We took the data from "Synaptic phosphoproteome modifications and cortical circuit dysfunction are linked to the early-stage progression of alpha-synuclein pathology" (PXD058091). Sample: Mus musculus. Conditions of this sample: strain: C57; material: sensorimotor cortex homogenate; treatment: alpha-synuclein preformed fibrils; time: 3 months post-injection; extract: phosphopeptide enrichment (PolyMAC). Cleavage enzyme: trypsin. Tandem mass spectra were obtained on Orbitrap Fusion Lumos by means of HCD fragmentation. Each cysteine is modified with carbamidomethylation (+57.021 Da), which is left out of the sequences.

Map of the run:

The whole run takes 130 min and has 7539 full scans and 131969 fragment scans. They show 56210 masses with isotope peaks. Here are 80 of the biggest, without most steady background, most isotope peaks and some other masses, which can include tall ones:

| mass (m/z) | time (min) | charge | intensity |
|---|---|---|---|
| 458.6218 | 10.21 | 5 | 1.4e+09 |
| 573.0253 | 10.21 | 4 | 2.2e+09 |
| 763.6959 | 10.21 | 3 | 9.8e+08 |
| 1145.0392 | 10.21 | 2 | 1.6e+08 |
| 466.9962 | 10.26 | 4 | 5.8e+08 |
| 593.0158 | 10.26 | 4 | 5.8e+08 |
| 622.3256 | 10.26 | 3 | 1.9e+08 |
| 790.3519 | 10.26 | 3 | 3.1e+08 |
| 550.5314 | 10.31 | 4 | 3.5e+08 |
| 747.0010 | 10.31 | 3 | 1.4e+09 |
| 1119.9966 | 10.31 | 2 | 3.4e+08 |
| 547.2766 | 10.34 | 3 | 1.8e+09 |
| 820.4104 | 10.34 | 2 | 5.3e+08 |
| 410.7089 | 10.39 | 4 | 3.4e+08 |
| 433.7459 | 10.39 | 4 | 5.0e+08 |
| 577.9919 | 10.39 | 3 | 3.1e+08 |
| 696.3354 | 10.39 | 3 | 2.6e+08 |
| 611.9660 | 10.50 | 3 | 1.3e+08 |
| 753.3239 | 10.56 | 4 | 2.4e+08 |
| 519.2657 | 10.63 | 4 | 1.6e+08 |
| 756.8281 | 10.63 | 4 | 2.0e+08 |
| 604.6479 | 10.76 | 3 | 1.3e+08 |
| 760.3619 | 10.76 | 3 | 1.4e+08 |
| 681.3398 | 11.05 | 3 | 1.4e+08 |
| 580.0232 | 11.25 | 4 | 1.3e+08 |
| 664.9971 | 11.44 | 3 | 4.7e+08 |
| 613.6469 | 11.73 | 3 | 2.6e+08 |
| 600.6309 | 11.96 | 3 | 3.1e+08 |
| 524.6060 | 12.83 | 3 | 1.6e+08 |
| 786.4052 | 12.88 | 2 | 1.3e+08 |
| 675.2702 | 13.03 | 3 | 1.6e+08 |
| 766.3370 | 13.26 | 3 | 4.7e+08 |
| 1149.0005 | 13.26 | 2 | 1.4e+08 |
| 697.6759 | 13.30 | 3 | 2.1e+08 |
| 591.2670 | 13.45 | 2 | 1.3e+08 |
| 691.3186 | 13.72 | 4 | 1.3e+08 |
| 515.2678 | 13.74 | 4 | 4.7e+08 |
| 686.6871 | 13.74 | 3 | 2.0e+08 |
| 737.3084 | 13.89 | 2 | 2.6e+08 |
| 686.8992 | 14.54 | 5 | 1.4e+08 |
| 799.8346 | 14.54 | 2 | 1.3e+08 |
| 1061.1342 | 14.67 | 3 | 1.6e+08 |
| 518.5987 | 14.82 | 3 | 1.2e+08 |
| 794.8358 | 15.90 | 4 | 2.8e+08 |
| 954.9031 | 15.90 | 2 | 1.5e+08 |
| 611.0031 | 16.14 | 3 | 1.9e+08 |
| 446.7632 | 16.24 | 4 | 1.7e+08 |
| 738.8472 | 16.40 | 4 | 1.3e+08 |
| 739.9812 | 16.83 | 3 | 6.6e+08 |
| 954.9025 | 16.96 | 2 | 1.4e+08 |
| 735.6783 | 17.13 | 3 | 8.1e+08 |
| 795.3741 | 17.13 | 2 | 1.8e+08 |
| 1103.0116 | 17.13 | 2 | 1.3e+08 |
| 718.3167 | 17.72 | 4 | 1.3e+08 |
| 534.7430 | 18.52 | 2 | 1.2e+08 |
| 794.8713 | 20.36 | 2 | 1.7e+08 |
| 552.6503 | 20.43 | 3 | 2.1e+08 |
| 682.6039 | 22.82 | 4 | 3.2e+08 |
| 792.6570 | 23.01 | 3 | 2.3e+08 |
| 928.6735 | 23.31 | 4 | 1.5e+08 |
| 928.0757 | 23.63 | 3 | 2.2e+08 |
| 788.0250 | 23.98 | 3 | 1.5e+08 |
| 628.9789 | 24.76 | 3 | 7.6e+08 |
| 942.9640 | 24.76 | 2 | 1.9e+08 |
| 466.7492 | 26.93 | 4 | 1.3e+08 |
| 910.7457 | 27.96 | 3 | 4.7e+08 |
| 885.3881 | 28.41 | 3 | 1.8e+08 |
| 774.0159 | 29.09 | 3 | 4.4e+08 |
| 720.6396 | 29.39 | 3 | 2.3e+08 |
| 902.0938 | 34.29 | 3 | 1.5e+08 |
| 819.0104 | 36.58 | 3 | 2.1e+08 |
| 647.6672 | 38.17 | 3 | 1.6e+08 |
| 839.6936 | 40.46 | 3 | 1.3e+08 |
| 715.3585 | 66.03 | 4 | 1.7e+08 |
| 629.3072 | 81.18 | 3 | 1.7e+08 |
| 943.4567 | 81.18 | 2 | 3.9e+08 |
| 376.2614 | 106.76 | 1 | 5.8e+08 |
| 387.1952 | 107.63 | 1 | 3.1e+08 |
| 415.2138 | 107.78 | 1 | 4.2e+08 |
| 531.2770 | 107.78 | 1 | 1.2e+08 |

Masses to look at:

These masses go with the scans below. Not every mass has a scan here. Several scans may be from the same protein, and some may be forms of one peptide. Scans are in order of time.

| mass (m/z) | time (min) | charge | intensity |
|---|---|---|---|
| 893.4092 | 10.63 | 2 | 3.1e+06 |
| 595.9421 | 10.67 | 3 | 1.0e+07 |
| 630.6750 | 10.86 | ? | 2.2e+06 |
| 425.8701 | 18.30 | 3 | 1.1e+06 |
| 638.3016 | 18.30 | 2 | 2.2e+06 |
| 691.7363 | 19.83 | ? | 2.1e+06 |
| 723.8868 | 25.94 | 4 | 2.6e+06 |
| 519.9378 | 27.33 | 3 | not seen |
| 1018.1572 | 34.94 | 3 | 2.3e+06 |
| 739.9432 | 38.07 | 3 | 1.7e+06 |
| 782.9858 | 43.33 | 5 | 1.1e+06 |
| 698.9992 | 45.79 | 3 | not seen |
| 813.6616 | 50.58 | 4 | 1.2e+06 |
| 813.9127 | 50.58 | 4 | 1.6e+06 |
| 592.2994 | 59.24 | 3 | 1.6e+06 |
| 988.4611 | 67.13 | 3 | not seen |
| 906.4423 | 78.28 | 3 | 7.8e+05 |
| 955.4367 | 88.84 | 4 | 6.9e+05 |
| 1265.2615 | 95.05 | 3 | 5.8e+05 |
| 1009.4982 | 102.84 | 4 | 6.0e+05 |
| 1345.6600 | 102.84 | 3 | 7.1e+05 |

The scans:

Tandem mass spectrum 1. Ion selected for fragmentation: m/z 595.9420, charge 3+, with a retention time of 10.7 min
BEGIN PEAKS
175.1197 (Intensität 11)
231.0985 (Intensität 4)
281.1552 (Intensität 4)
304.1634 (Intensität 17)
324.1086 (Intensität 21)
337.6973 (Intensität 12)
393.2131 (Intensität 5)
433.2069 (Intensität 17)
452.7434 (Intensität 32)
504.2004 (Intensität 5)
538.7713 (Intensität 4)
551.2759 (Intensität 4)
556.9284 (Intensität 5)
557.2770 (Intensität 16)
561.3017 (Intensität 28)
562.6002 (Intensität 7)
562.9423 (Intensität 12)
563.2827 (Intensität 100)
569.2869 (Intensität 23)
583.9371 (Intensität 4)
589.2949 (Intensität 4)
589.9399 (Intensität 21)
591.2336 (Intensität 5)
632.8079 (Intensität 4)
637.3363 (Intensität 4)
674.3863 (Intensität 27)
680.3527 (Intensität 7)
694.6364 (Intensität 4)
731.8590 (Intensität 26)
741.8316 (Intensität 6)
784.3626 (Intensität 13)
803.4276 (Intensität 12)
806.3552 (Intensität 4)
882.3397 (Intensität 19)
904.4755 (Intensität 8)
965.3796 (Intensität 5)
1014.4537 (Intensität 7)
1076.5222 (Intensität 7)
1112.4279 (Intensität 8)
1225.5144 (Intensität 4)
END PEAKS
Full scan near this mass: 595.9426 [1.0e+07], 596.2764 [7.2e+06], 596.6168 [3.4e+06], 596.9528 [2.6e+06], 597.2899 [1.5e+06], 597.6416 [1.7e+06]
Fragment assignments: 175.1197 y1, 231.0985 int TE, 281.1552 y4++, 304.1634 y2, 324.1086 b2, 337.6973 y5++, 393.2131 y6-H2O++, 433.2069 y3, 452.7434 y7++, 504.2004 b4-H2O, 538.7713 y9++, 561.3017 y4, 563.2827 precursor-H3PO4+++, 589.2949 y10++, 589.9399 precursor-H2O+++, 591.2336 b5-H2O, 632.8079 y11++, 674.3863 y5, 731.8590 y13++, 741.8316 b13++, 784.3626 b8-H3PO4, 803.4276 y6, 806.3552 b14++, 882.3397 b8, 904.4755 y7, 965.3796 b9-H2O, 1014.4537 b10-H3PO4, 1076.5222 y9, 1112.4279 b10, 1225.5144 b11
Proposed sequence: RS[Phospho]PTSTGDTELKEER
ID confidence: 0.99
Alternatives: none
Source protein: MAP/microtubule affinity-regulating kinase 4 (Mark4, Q8CIP4)

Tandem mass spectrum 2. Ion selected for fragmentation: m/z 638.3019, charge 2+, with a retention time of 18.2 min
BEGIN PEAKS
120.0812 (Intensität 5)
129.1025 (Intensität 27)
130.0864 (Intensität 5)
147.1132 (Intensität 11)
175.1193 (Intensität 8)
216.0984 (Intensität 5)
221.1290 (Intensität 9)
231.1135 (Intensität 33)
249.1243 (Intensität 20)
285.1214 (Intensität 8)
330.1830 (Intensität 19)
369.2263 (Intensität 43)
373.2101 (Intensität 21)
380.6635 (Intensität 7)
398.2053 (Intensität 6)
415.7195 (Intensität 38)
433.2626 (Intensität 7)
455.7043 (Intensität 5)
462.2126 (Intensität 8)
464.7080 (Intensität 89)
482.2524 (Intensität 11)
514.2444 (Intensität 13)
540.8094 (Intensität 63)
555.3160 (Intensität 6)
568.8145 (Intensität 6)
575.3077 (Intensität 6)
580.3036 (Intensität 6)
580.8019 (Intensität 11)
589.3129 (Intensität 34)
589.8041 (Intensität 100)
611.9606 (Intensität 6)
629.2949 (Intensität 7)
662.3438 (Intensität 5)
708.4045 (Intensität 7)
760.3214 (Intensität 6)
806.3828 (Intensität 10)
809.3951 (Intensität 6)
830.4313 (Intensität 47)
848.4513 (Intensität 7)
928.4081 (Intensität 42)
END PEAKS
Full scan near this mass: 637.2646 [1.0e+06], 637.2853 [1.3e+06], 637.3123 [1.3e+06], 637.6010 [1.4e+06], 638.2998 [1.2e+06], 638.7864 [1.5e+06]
Fragment assignments: 120.0812 imm F, 175.1193 y1, 221.1290 a2, 231.1135 b2-H2O, 249.1243 b2, 330.1830 b3-H2O, 369.2263 y3, 380.6635 y6++, 415.7195 y8-H3PO4++, 455.7043 y8-H2O++, 464.7080 y8++, 514.2444 y9++, 575.3077 y5-H3PO4, 589.3129 precursor-H3PO4++, 629.2949 precursor-H2O++, 662.3438 y6-H3PO4, 760.3214 y6, 809.3951 b8-H3PO4, 830.4313 y8-H3PO4, 928.4081 y8
Proposed sequence: FTVPASHS[Phospho]PPR
ID confidence: 0.90
Alternatives: FTVPAS[Phospho]HSPPR [0.10]
The peaks do not settle the modification site.
Source protein: Neuronal tyrosine-phosphorylated phosphoinositide-3-kinase adapter 2 (Nyap2, Q8BM65)

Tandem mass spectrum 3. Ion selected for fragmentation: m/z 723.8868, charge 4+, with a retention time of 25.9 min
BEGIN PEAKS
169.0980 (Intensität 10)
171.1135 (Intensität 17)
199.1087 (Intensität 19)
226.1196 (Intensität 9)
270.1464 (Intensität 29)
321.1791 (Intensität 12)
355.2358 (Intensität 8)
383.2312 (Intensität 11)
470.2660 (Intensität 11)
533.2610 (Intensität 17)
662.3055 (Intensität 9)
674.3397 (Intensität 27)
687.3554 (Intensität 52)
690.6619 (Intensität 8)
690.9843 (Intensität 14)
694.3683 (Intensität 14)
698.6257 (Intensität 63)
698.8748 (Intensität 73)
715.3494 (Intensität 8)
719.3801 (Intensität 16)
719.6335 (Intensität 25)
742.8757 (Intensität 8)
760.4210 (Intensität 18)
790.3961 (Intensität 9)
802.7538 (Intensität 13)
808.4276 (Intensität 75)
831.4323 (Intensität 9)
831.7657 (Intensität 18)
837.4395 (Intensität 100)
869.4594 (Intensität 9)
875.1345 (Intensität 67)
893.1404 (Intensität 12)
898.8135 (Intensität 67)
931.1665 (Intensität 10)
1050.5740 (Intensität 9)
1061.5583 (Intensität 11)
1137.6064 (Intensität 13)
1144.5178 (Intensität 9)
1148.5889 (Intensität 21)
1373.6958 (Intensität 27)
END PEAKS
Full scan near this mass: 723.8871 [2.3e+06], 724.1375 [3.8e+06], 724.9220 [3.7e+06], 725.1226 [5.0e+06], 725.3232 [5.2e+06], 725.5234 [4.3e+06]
Fragment assignments: 169.0980 int PA, 171.1135 a2, 199.1087 b2, 226.1196 int PQ, 270.1464 b3, 321.1791 y3, 355.2358 a4, 383.2312 b4, 470.2660 b5, 533.2610 y5, 662.3055 y6, 687.3554 y13++, 698.6257 y26++++, 698.8748 y26++++ iso1, 719.3801 precursor-H2O++++, 719.6335 precursor-NH3++++, 742.8757 y14-NH3++, 760.4210 b14++, 790.3961 y7, 808.4276 y22+++, 837.4395 y23+++, 875.1345 y24+++, 898.8135 y25+++, 931.1665 y26+++, 1061.5583 y10, 1148.5889 y11, 1373.6958 y13
Proposed sequence: TPALSPQRPLTTQQPQSGTLKEPDSSK
ID confidence: 0.90
Alternatives: none
Source protein: Synapsin-2 (Syn2, Q64332)

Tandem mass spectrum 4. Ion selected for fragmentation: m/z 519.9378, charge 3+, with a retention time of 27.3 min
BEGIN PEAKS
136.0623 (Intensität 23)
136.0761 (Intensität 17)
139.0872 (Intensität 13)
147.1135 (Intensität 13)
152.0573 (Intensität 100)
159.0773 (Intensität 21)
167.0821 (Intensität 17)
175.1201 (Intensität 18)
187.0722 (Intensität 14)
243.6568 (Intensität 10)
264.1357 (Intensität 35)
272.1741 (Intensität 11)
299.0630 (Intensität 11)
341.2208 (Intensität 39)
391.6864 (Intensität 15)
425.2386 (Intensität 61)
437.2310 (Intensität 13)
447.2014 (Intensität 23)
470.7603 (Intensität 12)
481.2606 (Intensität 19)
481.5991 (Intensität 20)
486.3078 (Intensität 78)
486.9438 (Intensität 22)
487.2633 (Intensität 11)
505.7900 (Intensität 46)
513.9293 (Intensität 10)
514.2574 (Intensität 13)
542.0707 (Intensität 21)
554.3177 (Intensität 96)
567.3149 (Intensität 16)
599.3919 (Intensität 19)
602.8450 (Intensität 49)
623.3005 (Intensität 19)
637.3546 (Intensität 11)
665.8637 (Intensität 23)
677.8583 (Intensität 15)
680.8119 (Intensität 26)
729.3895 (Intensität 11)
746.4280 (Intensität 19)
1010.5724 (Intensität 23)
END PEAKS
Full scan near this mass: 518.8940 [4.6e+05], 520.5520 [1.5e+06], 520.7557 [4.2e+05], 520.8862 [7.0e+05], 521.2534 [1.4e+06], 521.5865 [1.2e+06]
Fragment assignments: 175.1201 y1, 243.6568 y4++, 486.3078 y4, 487.2633 b4, 599.3919 y5, 746.4280 y6
Proposed sequence: RKSDS[Phospho]GVM[Oxidation]LPTLR via the M+2 peak
ID confidence: 0.65
Alternatives: none
Source protein: DENN domain-containing protein 5B (Dennd5b, A2RSQ0), if the peptide is right

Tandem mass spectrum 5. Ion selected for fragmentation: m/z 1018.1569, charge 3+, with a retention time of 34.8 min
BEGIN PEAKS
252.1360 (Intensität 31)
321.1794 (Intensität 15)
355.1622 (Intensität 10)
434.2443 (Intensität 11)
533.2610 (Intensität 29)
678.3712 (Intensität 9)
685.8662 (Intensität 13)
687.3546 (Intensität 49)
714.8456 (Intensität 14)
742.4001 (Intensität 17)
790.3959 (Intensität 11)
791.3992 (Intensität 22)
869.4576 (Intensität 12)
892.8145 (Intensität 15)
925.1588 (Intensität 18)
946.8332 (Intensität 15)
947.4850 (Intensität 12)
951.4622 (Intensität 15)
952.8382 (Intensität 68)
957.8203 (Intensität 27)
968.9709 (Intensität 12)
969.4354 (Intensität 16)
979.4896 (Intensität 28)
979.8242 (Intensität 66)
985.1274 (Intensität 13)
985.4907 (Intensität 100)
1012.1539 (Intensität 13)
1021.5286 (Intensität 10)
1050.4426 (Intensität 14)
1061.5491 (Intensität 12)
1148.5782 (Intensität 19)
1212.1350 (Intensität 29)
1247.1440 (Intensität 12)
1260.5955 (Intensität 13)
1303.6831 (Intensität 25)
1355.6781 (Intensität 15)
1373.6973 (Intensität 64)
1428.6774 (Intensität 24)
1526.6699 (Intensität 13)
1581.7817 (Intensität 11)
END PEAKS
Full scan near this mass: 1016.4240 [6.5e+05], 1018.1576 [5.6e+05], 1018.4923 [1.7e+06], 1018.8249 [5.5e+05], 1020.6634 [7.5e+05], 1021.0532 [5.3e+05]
Against scan 3, this peptide measures about 159.93 Da heavier. The peaks in common include scan 3's y3, y5, y7, y10, y11, y13 and y13++.
Fragment assignments: 252.1360 b3-H3PO4, 321.1794 y3, 533.2610 y5, 687.3546 y13++, 790.3959 y7, 791.3992 b14-H3PO4++, 957.8203 y26+++, 985.4907 precursor-H3PO4+++, 1012.1539 precursor-H2O+++, 1021.5286 y19++, 1061.5491 y10, 1148.5782 y11, 1212.1350 y22++, 1260.5955 b22++, 1355.6781 y13-H2O, 1373.6973 y13, 1581.7817 b14-H3PO4
Proposed sequence: T[Phospho]PALS[Phospho]PQRPLTTQQPQSGTLKEPDSSK
ID confidence: 0.90
Alternatives: none
Source protein: Synapsin-2 (Syn2, Q64332)

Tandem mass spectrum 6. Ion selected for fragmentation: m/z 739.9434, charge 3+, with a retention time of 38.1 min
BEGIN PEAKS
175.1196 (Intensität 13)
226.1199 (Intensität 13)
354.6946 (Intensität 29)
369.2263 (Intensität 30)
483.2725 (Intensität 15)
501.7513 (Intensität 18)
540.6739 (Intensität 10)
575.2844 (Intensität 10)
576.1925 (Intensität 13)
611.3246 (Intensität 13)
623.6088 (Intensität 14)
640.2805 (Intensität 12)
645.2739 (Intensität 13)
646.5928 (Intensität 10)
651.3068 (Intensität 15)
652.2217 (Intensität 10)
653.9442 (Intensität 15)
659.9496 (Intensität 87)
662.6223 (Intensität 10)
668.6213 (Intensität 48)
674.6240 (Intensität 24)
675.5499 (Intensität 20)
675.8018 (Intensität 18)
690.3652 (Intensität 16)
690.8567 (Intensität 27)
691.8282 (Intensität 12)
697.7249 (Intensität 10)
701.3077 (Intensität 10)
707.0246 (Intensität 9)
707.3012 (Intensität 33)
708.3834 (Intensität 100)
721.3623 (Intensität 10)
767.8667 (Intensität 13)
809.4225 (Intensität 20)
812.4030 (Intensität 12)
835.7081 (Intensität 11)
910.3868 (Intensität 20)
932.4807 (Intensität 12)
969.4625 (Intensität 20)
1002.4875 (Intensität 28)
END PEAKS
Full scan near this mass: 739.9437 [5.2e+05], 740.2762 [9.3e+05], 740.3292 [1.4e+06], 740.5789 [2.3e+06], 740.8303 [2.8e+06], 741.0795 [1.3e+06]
Fragment assignments: 175.1196 y1, 354.6946 y6++, 369.2263 y3, 483.2725 y4, 611.3246 y5, 708.3834 y6, 767.8667 y15++, 809.4225 y7, 969.4625 y8
Proposed sequence: AS[Phospho]PT[Phospho]S[Phospho]PGPEGGACTPQNPPR
ID confidence: 0.80
Alternatives: none
Source protein: Isoform 2 of Ankyrin-2 (Ank2, Q8C8R3-2), if the peptide is right

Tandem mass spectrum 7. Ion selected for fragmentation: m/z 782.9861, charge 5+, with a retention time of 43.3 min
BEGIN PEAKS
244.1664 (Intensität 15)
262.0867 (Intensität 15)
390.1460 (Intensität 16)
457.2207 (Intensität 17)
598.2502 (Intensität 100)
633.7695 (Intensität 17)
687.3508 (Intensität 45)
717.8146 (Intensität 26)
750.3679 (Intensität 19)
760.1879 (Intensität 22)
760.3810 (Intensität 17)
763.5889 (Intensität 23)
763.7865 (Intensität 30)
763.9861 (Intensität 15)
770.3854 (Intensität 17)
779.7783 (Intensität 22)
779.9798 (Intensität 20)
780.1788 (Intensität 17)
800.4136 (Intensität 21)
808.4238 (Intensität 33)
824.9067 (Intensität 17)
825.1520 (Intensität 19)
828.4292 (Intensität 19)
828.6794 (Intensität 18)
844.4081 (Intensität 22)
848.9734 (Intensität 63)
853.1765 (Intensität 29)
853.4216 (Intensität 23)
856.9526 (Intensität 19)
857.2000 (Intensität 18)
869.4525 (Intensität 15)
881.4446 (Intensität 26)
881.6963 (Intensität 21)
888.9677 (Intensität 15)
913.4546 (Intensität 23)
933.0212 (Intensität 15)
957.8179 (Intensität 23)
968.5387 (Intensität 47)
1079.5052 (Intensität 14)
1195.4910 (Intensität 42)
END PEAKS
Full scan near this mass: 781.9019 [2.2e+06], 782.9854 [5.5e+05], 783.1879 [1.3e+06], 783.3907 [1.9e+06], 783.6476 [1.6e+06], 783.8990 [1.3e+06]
Fragment assignments: 262.0867 b2, 390.1460 b3, 687.3508 y13++, 808.4238 y22+++, 957.8179 y26+++
Proposed sequence: M[Oxidation]NQLLSRT[Phospho]PALS[Phospho]PQRPLTTQQPQSGTLKEPDSSK
ID confidence: 0.15
Alternatives: M[Oxidation]NQLLS[Phospho]RTPALS[Phospho]PQRPLTTQQPQSGTLKEPDSSK [0.10]
The peaks do not settle the modification site.
Source protein: Synapsin-2 (Syn2, Q64332), if the peptide is right

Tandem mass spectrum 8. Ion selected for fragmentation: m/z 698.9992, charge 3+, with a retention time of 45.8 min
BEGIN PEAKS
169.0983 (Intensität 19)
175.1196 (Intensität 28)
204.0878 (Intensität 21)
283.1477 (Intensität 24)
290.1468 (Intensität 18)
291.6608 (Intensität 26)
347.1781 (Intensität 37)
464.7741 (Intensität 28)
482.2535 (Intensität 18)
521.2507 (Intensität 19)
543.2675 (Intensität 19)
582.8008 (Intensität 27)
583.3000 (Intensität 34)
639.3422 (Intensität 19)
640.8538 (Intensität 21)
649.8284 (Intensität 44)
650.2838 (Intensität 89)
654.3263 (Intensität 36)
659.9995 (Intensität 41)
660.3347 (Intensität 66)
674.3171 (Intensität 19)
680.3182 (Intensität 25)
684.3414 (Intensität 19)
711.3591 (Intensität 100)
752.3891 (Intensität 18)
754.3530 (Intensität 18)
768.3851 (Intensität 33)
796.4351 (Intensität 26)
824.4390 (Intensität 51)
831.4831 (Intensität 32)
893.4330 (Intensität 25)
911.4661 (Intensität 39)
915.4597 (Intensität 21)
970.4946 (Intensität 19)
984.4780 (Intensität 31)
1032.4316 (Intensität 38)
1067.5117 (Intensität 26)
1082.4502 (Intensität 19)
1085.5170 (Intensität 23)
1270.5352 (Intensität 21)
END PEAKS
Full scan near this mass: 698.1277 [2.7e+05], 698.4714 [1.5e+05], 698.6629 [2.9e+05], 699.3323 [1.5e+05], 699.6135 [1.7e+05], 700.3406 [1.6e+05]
Fragment assignments: 283.1477 b5-H2O++, 347.1781 b6-H2O++, 482.2535 b4, 543.2675 y9-H3PO4++, 583.3000 b5, 711.3591 b6, 768.3851 y6, 824.4390 b7, 911.4661 b8, 915.4597 y7, 984.4780 y8-H3PO4, 1082.4502 y8, 1085.5170 y9-H3PO4, 1270.5352 y10
Proposed sequence: RNPNTQLSTS[Phospho]FDETYIK via the M+1 peak
ID confidence: 0.90
Alternatives: none
Source protein: Neuronal tyrosine-phosphorylated phosphoinositide-3-kinase adapter 2 (Nyap2, Q8BM65)

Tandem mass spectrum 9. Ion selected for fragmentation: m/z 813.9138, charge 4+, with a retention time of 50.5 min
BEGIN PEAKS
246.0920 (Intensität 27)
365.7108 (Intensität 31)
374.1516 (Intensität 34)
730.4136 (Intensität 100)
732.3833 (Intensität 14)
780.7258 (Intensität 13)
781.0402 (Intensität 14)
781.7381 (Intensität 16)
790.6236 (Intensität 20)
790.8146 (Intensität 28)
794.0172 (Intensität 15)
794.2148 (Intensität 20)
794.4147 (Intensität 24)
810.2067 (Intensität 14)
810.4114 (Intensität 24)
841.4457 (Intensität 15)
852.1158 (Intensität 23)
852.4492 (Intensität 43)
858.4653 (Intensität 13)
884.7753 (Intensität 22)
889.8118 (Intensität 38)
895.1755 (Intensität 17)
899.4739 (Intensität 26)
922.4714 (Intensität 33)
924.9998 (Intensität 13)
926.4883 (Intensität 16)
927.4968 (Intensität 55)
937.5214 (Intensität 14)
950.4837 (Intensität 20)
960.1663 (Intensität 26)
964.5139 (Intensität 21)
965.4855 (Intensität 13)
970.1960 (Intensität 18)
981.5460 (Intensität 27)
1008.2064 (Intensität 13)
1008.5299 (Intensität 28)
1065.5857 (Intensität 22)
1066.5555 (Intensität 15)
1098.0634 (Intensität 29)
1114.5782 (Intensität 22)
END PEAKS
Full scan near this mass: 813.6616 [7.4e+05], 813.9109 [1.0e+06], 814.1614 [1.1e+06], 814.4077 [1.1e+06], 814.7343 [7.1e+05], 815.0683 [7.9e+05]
Fragment assignments: 246.0920 b2, 365.7108 y7++, 374.1516 b3, 730.4136 y7, 841.4457 y8-NH3, 858.4653 y8, 884.7753 y23+++, 922.4714 y24+++, 924.9998 y17-H3PO4++, 926.4883 b8-H3PO4, 927.4968 b8-H3PO4 iso1, 960.1663 y25+++, 965.4855 y17-NH3++, 981.5460 y18-H3PO4++, 1065.5857 y20-H3PO4++, 1114.5782 y20++
Proposed sequence: MNQLLS[Phospho]RTPALS[Phospho]PQRPLTTQQPQSGTLK via the M+1 peak
ID confidence: 0.30
Alternatives: MNQLLSRT[Phospho]PALS[Phospho]PQRPLTTQQPQSGTLK via the M+1 peak [0.25]; MNQLLS[Phospho]RTPALSPQRPLT[Phospho]TQQPQSGTLK via the M+1 peak [0.10]; MNQLLSRT[Phospho]PALSPQRPLT[Phospho]TQQPQSGTLK via the M+1 peak [0.10]
The peaks do not settle the modification site.
Source protein: Synapsin-2 (Syn2, Q64332), if the peptide is right

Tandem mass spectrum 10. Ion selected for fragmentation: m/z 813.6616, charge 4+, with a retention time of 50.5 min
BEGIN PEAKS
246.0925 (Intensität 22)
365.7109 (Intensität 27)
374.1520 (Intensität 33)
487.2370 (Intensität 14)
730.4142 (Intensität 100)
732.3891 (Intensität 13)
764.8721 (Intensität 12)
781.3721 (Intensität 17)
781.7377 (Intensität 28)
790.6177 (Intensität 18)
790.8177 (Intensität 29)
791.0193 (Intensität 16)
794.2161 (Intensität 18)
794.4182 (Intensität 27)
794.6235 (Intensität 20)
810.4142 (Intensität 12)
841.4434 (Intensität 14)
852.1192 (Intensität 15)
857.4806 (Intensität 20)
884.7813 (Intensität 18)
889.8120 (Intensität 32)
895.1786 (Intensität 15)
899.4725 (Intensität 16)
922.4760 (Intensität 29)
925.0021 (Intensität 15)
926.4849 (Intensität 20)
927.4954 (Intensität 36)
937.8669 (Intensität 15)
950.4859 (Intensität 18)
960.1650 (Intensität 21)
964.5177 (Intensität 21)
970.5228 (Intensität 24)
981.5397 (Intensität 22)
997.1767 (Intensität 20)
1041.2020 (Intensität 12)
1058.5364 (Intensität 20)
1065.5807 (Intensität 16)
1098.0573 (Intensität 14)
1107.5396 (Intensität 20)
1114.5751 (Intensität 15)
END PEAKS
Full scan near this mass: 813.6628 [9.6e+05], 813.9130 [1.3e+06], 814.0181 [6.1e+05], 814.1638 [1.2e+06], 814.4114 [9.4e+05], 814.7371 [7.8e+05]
Fragment assignments: 246.0925 b2, 365.7109 y7++, 374.1520 b3, 487.2370 b4, 730.4142 y7, 841.4434 y8-NH3, 884.7813 y23+++, 922.4760 y24+++, 925.0021 y17-H3PO4++, 960.1650 y25+++, 1114.5751 y20++
Proposed sequence: MNQLLSRT[Phospho]PALS[Phospho]PQRPLTTQQPQSGTLK
ID confidence: 0.30
Alternatives: MNQLLS[Phospho]RTPALS[Phospho]PQRPLTTQQPQSGTLK [0.25]; MNQLLSRT[Phospho]PALSPQRPLT[Phospho]TQQPQSGTLK [0.10]; MNQLLS[Phospho]RTPALSPQRPLT[Phospho]TQQPQSGTLK [0.05]
The peaks do not settle the modification site.
Source protein: Synapsin-2 (Syn2, Q64332), if the peptide is right

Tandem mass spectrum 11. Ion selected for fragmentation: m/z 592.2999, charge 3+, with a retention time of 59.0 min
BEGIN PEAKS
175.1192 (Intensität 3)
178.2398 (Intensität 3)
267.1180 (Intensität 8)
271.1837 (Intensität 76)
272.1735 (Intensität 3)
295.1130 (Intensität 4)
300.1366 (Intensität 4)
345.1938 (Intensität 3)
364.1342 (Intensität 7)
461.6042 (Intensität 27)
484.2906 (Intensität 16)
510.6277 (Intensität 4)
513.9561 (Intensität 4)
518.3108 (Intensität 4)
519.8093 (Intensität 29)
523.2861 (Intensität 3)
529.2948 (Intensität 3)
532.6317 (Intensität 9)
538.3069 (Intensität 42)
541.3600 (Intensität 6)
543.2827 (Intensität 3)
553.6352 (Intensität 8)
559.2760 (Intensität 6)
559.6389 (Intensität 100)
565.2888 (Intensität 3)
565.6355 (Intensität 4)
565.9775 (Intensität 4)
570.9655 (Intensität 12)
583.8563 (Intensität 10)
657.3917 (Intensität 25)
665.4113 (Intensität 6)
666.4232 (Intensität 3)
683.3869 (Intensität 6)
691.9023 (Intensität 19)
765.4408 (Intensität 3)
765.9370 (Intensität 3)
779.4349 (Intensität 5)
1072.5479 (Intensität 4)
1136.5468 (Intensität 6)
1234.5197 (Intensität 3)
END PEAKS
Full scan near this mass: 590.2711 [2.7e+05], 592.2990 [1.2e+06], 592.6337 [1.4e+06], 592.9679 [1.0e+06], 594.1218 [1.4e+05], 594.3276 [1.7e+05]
Fragment assignments: 175.1192 y1, 267.1180 a2, 271.1837 y4++, 272.1735 y2, 295.1130 b2, 364.1342 b3-H3PO4, 484.2906 y8++, 519.8093 y9++, 541.3600 y4, 543.2827 y13+++, 559.6389 precursor-H3PO4+++, 570.9655 precursor-CH4SO+++, 583.8563 y10++, 657.3917 y11++, 691.9023 y12-H3PO4++, 765.4408 y13-H3PO4++, 765.9370 y13-H3PO4++ iso1, 1136.5468 b10-H3PO4, 1234.5197 b10
Proposed sequence: M[Oxidation]FS[Phospho]FKAPTIDIRPR
ID confidence: 0.99
Alternatives: none
Source protein: Gamma-aminobutyric acid receptor subunit gamma-2 (Gabrg2, P22723)

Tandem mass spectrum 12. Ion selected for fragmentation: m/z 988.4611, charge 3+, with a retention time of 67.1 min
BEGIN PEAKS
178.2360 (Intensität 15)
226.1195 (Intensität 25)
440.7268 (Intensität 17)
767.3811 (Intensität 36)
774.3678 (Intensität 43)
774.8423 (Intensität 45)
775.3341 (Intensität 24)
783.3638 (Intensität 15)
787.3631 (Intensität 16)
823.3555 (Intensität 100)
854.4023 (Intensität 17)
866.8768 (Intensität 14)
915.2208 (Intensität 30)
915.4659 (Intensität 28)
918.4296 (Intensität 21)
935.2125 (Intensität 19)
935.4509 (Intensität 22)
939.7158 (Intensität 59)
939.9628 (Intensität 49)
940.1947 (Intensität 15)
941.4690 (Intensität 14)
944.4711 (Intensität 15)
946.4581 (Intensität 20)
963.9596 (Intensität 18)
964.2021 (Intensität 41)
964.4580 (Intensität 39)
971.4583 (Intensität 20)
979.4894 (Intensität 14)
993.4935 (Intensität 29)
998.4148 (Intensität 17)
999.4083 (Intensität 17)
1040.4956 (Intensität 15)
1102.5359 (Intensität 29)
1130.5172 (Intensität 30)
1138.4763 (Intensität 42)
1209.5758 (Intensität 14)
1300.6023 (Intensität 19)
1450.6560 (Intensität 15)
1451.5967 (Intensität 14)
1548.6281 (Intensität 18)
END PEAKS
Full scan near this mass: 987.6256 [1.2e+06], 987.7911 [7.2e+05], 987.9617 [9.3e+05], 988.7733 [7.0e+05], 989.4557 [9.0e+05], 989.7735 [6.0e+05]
Fragment assignments: 767.3811 y7, 774.3678 y15-H3PO4++, 774.8423 y14++, 823.3555 y15++, 854.4023 y8, 935.4509 y9-H2O, 1130.5172 y22++, 1450.6560 y14-H3PO4, 1451.5967 y13, 1548.6281 y14
Proposed sequence: KASCSAVGSGSRGLPPSS[Phospho]PM[Oxidation]VSSAHNPNK
ID confidence: 0.30
Alternatives: KASCSAVGSGSRGLPPS[Phospho]SPM[Oxidation]VSSAHNPNK [0.15]
The peaks do not settle the modification site.
Source protein: MAP/microtubule affinity-regulating kinase 4 (Mark4, Q8CIP4), if the peptide is right

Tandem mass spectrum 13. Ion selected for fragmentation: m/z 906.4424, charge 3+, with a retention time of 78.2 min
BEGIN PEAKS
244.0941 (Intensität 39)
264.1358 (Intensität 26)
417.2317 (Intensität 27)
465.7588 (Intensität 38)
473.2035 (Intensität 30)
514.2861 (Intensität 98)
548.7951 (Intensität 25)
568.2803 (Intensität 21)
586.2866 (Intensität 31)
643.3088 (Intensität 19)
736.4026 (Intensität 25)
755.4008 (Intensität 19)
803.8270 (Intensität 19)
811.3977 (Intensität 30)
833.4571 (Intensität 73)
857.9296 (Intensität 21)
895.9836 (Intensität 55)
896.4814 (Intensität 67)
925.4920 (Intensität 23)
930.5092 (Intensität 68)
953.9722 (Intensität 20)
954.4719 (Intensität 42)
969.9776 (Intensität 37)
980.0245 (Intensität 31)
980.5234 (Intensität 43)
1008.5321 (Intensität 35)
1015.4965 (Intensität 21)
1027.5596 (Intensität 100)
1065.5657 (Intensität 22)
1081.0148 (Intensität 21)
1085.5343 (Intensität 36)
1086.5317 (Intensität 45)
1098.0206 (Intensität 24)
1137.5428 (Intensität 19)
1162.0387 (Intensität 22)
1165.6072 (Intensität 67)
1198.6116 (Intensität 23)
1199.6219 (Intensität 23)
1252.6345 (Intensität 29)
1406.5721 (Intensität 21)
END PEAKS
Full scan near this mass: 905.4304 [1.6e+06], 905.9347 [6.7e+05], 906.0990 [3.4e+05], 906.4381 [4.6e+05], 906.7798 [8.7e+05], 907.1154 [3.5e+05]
Fragment assignments: 244.0941 b2, 417.2317 y7++, 465.7588 y8++, 473.2035 b5, 514.2861 y9++, 548.7951 y10-H3PO4++, 568.2803 b6-H2O, 586.2866 b6, 643.3088 b7, 736.4026 y6, 811.3977 b9, 833.4571 y7, 930.5092 y8, 953.9722 y18++, 954.4719 y18++ iso1, 1027.5596 y9
Proposed sequence: DQTGALGPAPGASILSSS[Phospho]PPPPSTLYR
ID confidence: 0.60
Alternatives: DQTGALGPAPGASILS[Phospho]SSPPPPSTLYR [0.20]; DQTGALGPAPGASILSS[Phospho]SPPPPSTLYR [0.05]
The peaks do not settle the modification site.
Source protein: Neuronal tyrosine-phosphorylated phosphoinositide-3-kinase adapter 2 (Nyap2, Q8BM65)

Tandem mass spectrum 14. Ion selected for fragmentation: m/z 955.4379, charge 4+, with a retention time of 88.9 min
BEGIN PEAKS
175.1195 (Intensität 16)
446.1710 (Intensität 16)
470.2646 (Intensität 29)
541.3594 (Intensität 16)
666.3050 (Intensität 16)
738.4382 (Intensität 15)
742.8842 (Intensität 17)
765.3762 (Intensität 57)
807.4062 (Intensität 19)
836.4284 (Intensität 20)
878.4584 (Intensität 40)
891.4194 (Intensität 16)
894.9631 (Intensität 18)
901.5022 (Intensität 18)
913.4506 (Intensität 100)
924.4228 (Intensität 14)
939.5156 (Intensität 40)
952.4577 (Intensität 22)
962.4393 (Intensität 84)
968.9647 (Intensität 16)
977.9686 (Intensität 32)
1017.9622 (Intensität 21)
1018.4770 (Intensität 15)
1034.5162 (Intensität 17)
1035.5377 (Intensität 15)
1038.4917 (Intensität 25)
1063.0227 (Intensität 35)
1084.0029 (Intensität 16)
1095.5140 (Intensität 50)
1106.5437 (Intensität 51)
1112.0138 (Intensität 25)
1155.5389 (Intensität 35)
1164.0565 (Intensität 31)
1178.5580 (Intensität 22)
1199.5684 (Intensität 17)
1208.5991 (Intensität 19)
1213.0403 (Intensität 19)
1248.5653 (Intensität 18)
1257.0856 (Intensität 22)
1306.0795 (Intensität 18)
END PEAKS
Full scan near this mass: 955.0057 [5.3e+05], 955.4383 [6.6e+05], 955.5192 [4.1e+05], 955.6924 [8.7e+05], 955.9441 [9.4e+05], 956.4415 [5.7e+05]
Fragment assignments: 175.1195 y1, 446.1710 int CGID, 541.3594 y4, 666.3050 b5, 738.4382 y6-H3PO4, 742.8842 y13-H3PO4++, 765.3762 b6, 807.4062 y14-H3PO4++, 836.4284 y6, 878.4584 b7, 913.4506 y16-H3PO4++, 962.4393 y16++, 977.9686 y17-H3PO4++, 1017.9622 y17-H2O++, 1034.5162 y18-H3PO4++, 1038.4917 b8, 1063.0227 y19-H3PO4++, 1095.5140 b9, 1106.5437 y20-H3PO4++, 1112.0138 y19++, 1155.5389 y20++, 1164.0565 y21-H3PO4++, 1199.5684 y22-H3PO4++, 1208.5991 b10, 1213.0403 y21++, 1248.5653 y22++, 1257.0856 y23-H3PO4++, 1306.0795 y23++
Proposed sequence: FAHYFVLCGIDADSGLEPDELAGENFDQS[Phospho]PLRR
ID confidence: 0.99
Alternatives: none
Source protein: DENN domain-containing protein 5B (Dennd5b, A2RSQ0)

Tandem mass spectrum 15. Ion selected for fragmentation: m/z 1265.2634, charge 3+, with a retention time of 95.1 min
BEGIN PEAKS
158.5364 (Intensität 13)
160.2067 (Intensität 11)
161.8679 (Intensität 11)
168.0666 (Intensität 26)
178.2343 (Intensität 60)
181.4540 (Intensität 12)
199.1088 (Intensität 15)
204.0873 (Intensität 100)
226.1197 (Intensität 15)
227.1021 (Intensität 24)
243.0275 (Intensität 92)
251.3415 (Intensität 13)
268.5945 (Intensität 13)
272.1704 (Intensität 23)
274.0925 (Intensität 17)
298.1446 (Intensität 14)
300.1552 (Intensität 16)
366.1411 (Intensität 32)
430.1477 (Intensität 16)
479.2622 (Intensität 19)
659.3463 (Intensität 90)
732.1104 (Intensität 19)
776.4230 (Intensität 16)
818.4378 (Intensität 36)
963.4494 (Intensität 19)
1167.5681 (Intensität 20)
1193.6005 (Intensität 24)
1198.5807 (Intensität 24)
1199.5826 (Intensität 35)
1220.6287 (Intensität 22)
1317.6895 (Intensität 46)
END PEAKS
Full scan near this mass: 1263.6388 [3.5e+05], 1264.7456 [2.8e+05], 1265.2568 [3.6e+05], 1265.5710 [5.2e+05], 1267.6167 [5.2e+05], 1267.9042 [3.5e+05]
Fragment assignments: 300.1552 b3, 479.2622 y4, 659.3463 y12++, 818.4378 y7, 1220.6287 y11, 1317.6895 y12
Proposed sequence: IADFGFSNEFTLGSKLDTFCGS[Phospho]PPYAAPELFQGK via the M+2 peak
ID confidence: 0.30
Alternatives: IADFGFSNEFTLGS[Phospho]KLDTFCGSPPYAAPELFQGK via the M+2 peak [0.10]; IADFGFSNEFTLGSKLDT[Phospho]FCGSPPYAAPELFQGK via the M+2 peak [0.05]; IADFGFS[Phospho]NEFTLGSKLDTFCGSPPYAAPELFQGK via the M+2 peak [0.05]
The peaks do not settle the modification site.
Source protein: MAP/microtubule affinity-regulating kinase 4 (Mark4, Q8CIP4), if the peptide is right

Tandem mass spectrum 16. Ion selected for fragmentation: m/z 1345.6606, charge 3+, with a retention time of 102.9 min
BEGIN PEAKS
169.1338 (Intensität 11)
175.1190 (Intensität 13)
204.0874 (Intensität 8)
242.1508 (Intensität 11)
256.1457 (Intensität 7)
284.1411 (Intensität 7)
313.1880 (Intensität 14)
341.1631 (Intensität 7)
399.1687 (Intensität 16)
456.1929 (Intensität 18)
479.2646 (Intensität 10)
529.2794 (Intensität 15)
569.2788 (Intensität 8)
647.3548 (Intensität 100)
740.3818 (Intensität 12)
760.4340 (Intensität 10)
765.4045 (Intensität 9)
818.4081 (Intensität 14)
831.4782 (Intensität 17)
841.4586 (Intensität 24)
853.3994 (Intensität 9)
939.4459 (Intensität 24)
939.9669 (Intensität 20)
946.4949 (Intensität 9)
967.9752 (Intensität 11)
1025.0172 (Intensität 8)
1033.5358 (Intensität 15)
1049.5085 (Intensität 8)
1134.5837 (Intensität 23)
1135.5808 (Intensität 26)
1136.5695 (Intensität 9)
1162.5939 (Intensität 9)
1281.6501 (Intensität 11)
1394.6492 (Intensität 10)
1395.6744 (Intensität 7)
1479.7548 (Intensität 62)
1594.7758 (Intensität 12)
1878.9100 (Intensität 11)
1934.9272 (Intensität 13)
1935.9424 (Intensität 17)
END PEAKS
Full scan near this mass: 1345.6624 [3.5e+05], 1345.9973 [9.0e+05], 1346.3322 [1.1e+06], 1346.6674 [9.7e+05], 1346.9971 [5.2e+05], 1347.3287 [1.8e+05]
Fragment assignments: 175.1190 y1, 242.1508 b2, 256.1457 int PW-CO, 284.1411 int PW, 313.1880 b3, 341.1631 int PWG, 399.1687 int DPW, 456.1929 int DPWG, 479.2646 b5-H3PO4, 647.3548 y5, 740.3818 y13++, 760.4340 y6, 831.4782 y7, 841.4586 b9-H3PO4, 939.4459 b9, 946.4949 y8, 967.9752 y17++, 1033.5358 y9, 1134.5837 y10, 1135.5808 y10 iso1, 1281.6501 y11, 1394.6492 b14, 1479.7548 y13, 1594.7758 y14, 1934.9272 y17, 1935.9424 y17 iso1
Proposed sequence: LQAPS[Phospho]PPPAPVGSDPWGGPVLGPWDPTFTSDALPFLDR
ID confidence: 0.85
Alternatives: LQAPSPPPAPVGS[Phospho]DPWGGPVLGPWDPTFTSDALPFLDR [0.05]
The peaks do not settle the modification site.
Source protein: Zinc finger RNA binding protein 2 (Zfr2, E9Q5M4)

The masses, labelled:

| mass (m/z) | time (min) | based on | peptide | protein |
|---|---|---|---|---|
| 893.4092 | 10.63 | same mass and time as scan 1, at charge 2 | RS[Phospho]PTSTGDTELKEER | Mark4 |
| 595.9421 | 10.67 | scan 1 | RS[Phospho]PTSTGDTELKEER | Mark4 |
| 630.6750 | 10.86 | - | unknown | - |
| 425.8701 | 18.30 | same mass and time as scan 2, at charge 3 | FTVPASHS[Phospho]PPR (site uncertain) | Nyap2 |
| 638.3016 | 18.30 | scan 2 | FTVPASHS[Phospho]PPR (site uncertain) | Nyap2 |
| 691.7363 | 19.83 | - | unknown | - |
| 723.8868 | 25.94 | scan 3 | TPALSPQRPLTTQQPQSGTLKEPDSSK | Syn2 |
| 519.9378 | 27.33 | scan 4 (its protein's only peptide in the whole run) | RKSDS[Phospho]GVM[Oxidation]LPTLR via the M+2 peak (uncertain) | Dennd5b, if the peptide is right (rests on one peptide) |
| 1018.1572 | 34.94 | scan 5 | T[Phospho]PALS[Phospho]PQRPLTTQQPQSGTLKEPDSSK | Syn2 |
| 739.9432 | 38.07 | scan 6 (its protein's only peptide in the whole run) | AS[Phospho]PT[Phospho]S[Phospho]PGPEGGACTPQNPPR (uncertain) | Ank2, if the peptide is right (rests on one peptide) |
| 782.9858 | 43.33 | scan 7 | M[Oxidation]NQLLSRT[Phospho]PALS[Phospho]PQRPLTTQQPQSGTLKEPDSSK (only a guess) | Syn2, if the peptide is right |
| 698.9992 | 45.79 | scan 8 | RNPNTQLSTS[Phospho]FDETYIK via the M+1 peak | Nyap2 |
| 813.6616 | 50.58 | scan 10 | MNQLLSRT[Phospho]PALS[Phospho]PQRPLTTQQPQSGTLK (only a guess) | Syn2, if the peptide is right |
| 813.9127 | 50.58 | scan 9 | MNQLLS[Phospho]RTPALS[Phospho]PQRPLTTQQPQSGTLK via the M+1 peak (only a guess) | Syn2, if the peptide is right |
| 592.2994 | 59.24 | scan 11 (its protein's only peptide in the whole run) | M[Oxidation]FS[Phospho]FKAPTIDIRPR | Gabrg2 (rests on one peptide) |
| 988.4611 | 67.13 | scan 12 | KASCSAVGSGSRGLPPSS[Phospho]PM[Oxidation]VSSAHNPNK (only a guess) | Mark4, if the peptide is right |
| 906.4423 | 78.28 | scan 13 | DQTGALGPAPGASILSSS[Phospho]PPPPSTLYR (site uncertain) | Nyap2 |
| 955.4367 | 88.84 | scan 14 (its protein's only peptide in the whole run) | FAHYFVLCGIDADSGLEPDELAGENFDQS[Phospho]PLRR | Dennd5b (rests on one peptide) |
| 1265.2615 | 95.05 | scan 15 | IADFGFSNEFTLGSKLDTFCGS[Phospho]PPYAAPELFQGK via the M+2 peak (only a guess) | Mark4, if the peptide is right |
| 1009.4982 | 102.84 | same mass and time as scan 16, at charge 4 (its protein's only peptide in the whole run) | LQAPS[Phospho]PPPAPVGSDPWGGPVLGPWDPTFTSDALPFLDR (site uncertain) | Zfr2 (rests on one peptide) |
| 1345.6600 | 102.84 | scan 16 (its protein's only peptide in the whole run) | LQAPS[Phospho]PPPAPVGSDPWGGPVLGPWDPTFTSDALPFLDR (site uncertain) | Zfr2 (rests on one peptide) |

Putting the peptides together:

- Scans 2, 8 and 13: 3 peptides of Neuronal tyrosine-phosphorylated phosphoinositide-3-kinase adapter 2 (Nyap2, Q8BM65). These scans cover residues 177-187, 229-245 and 425-451 of its 682 residues.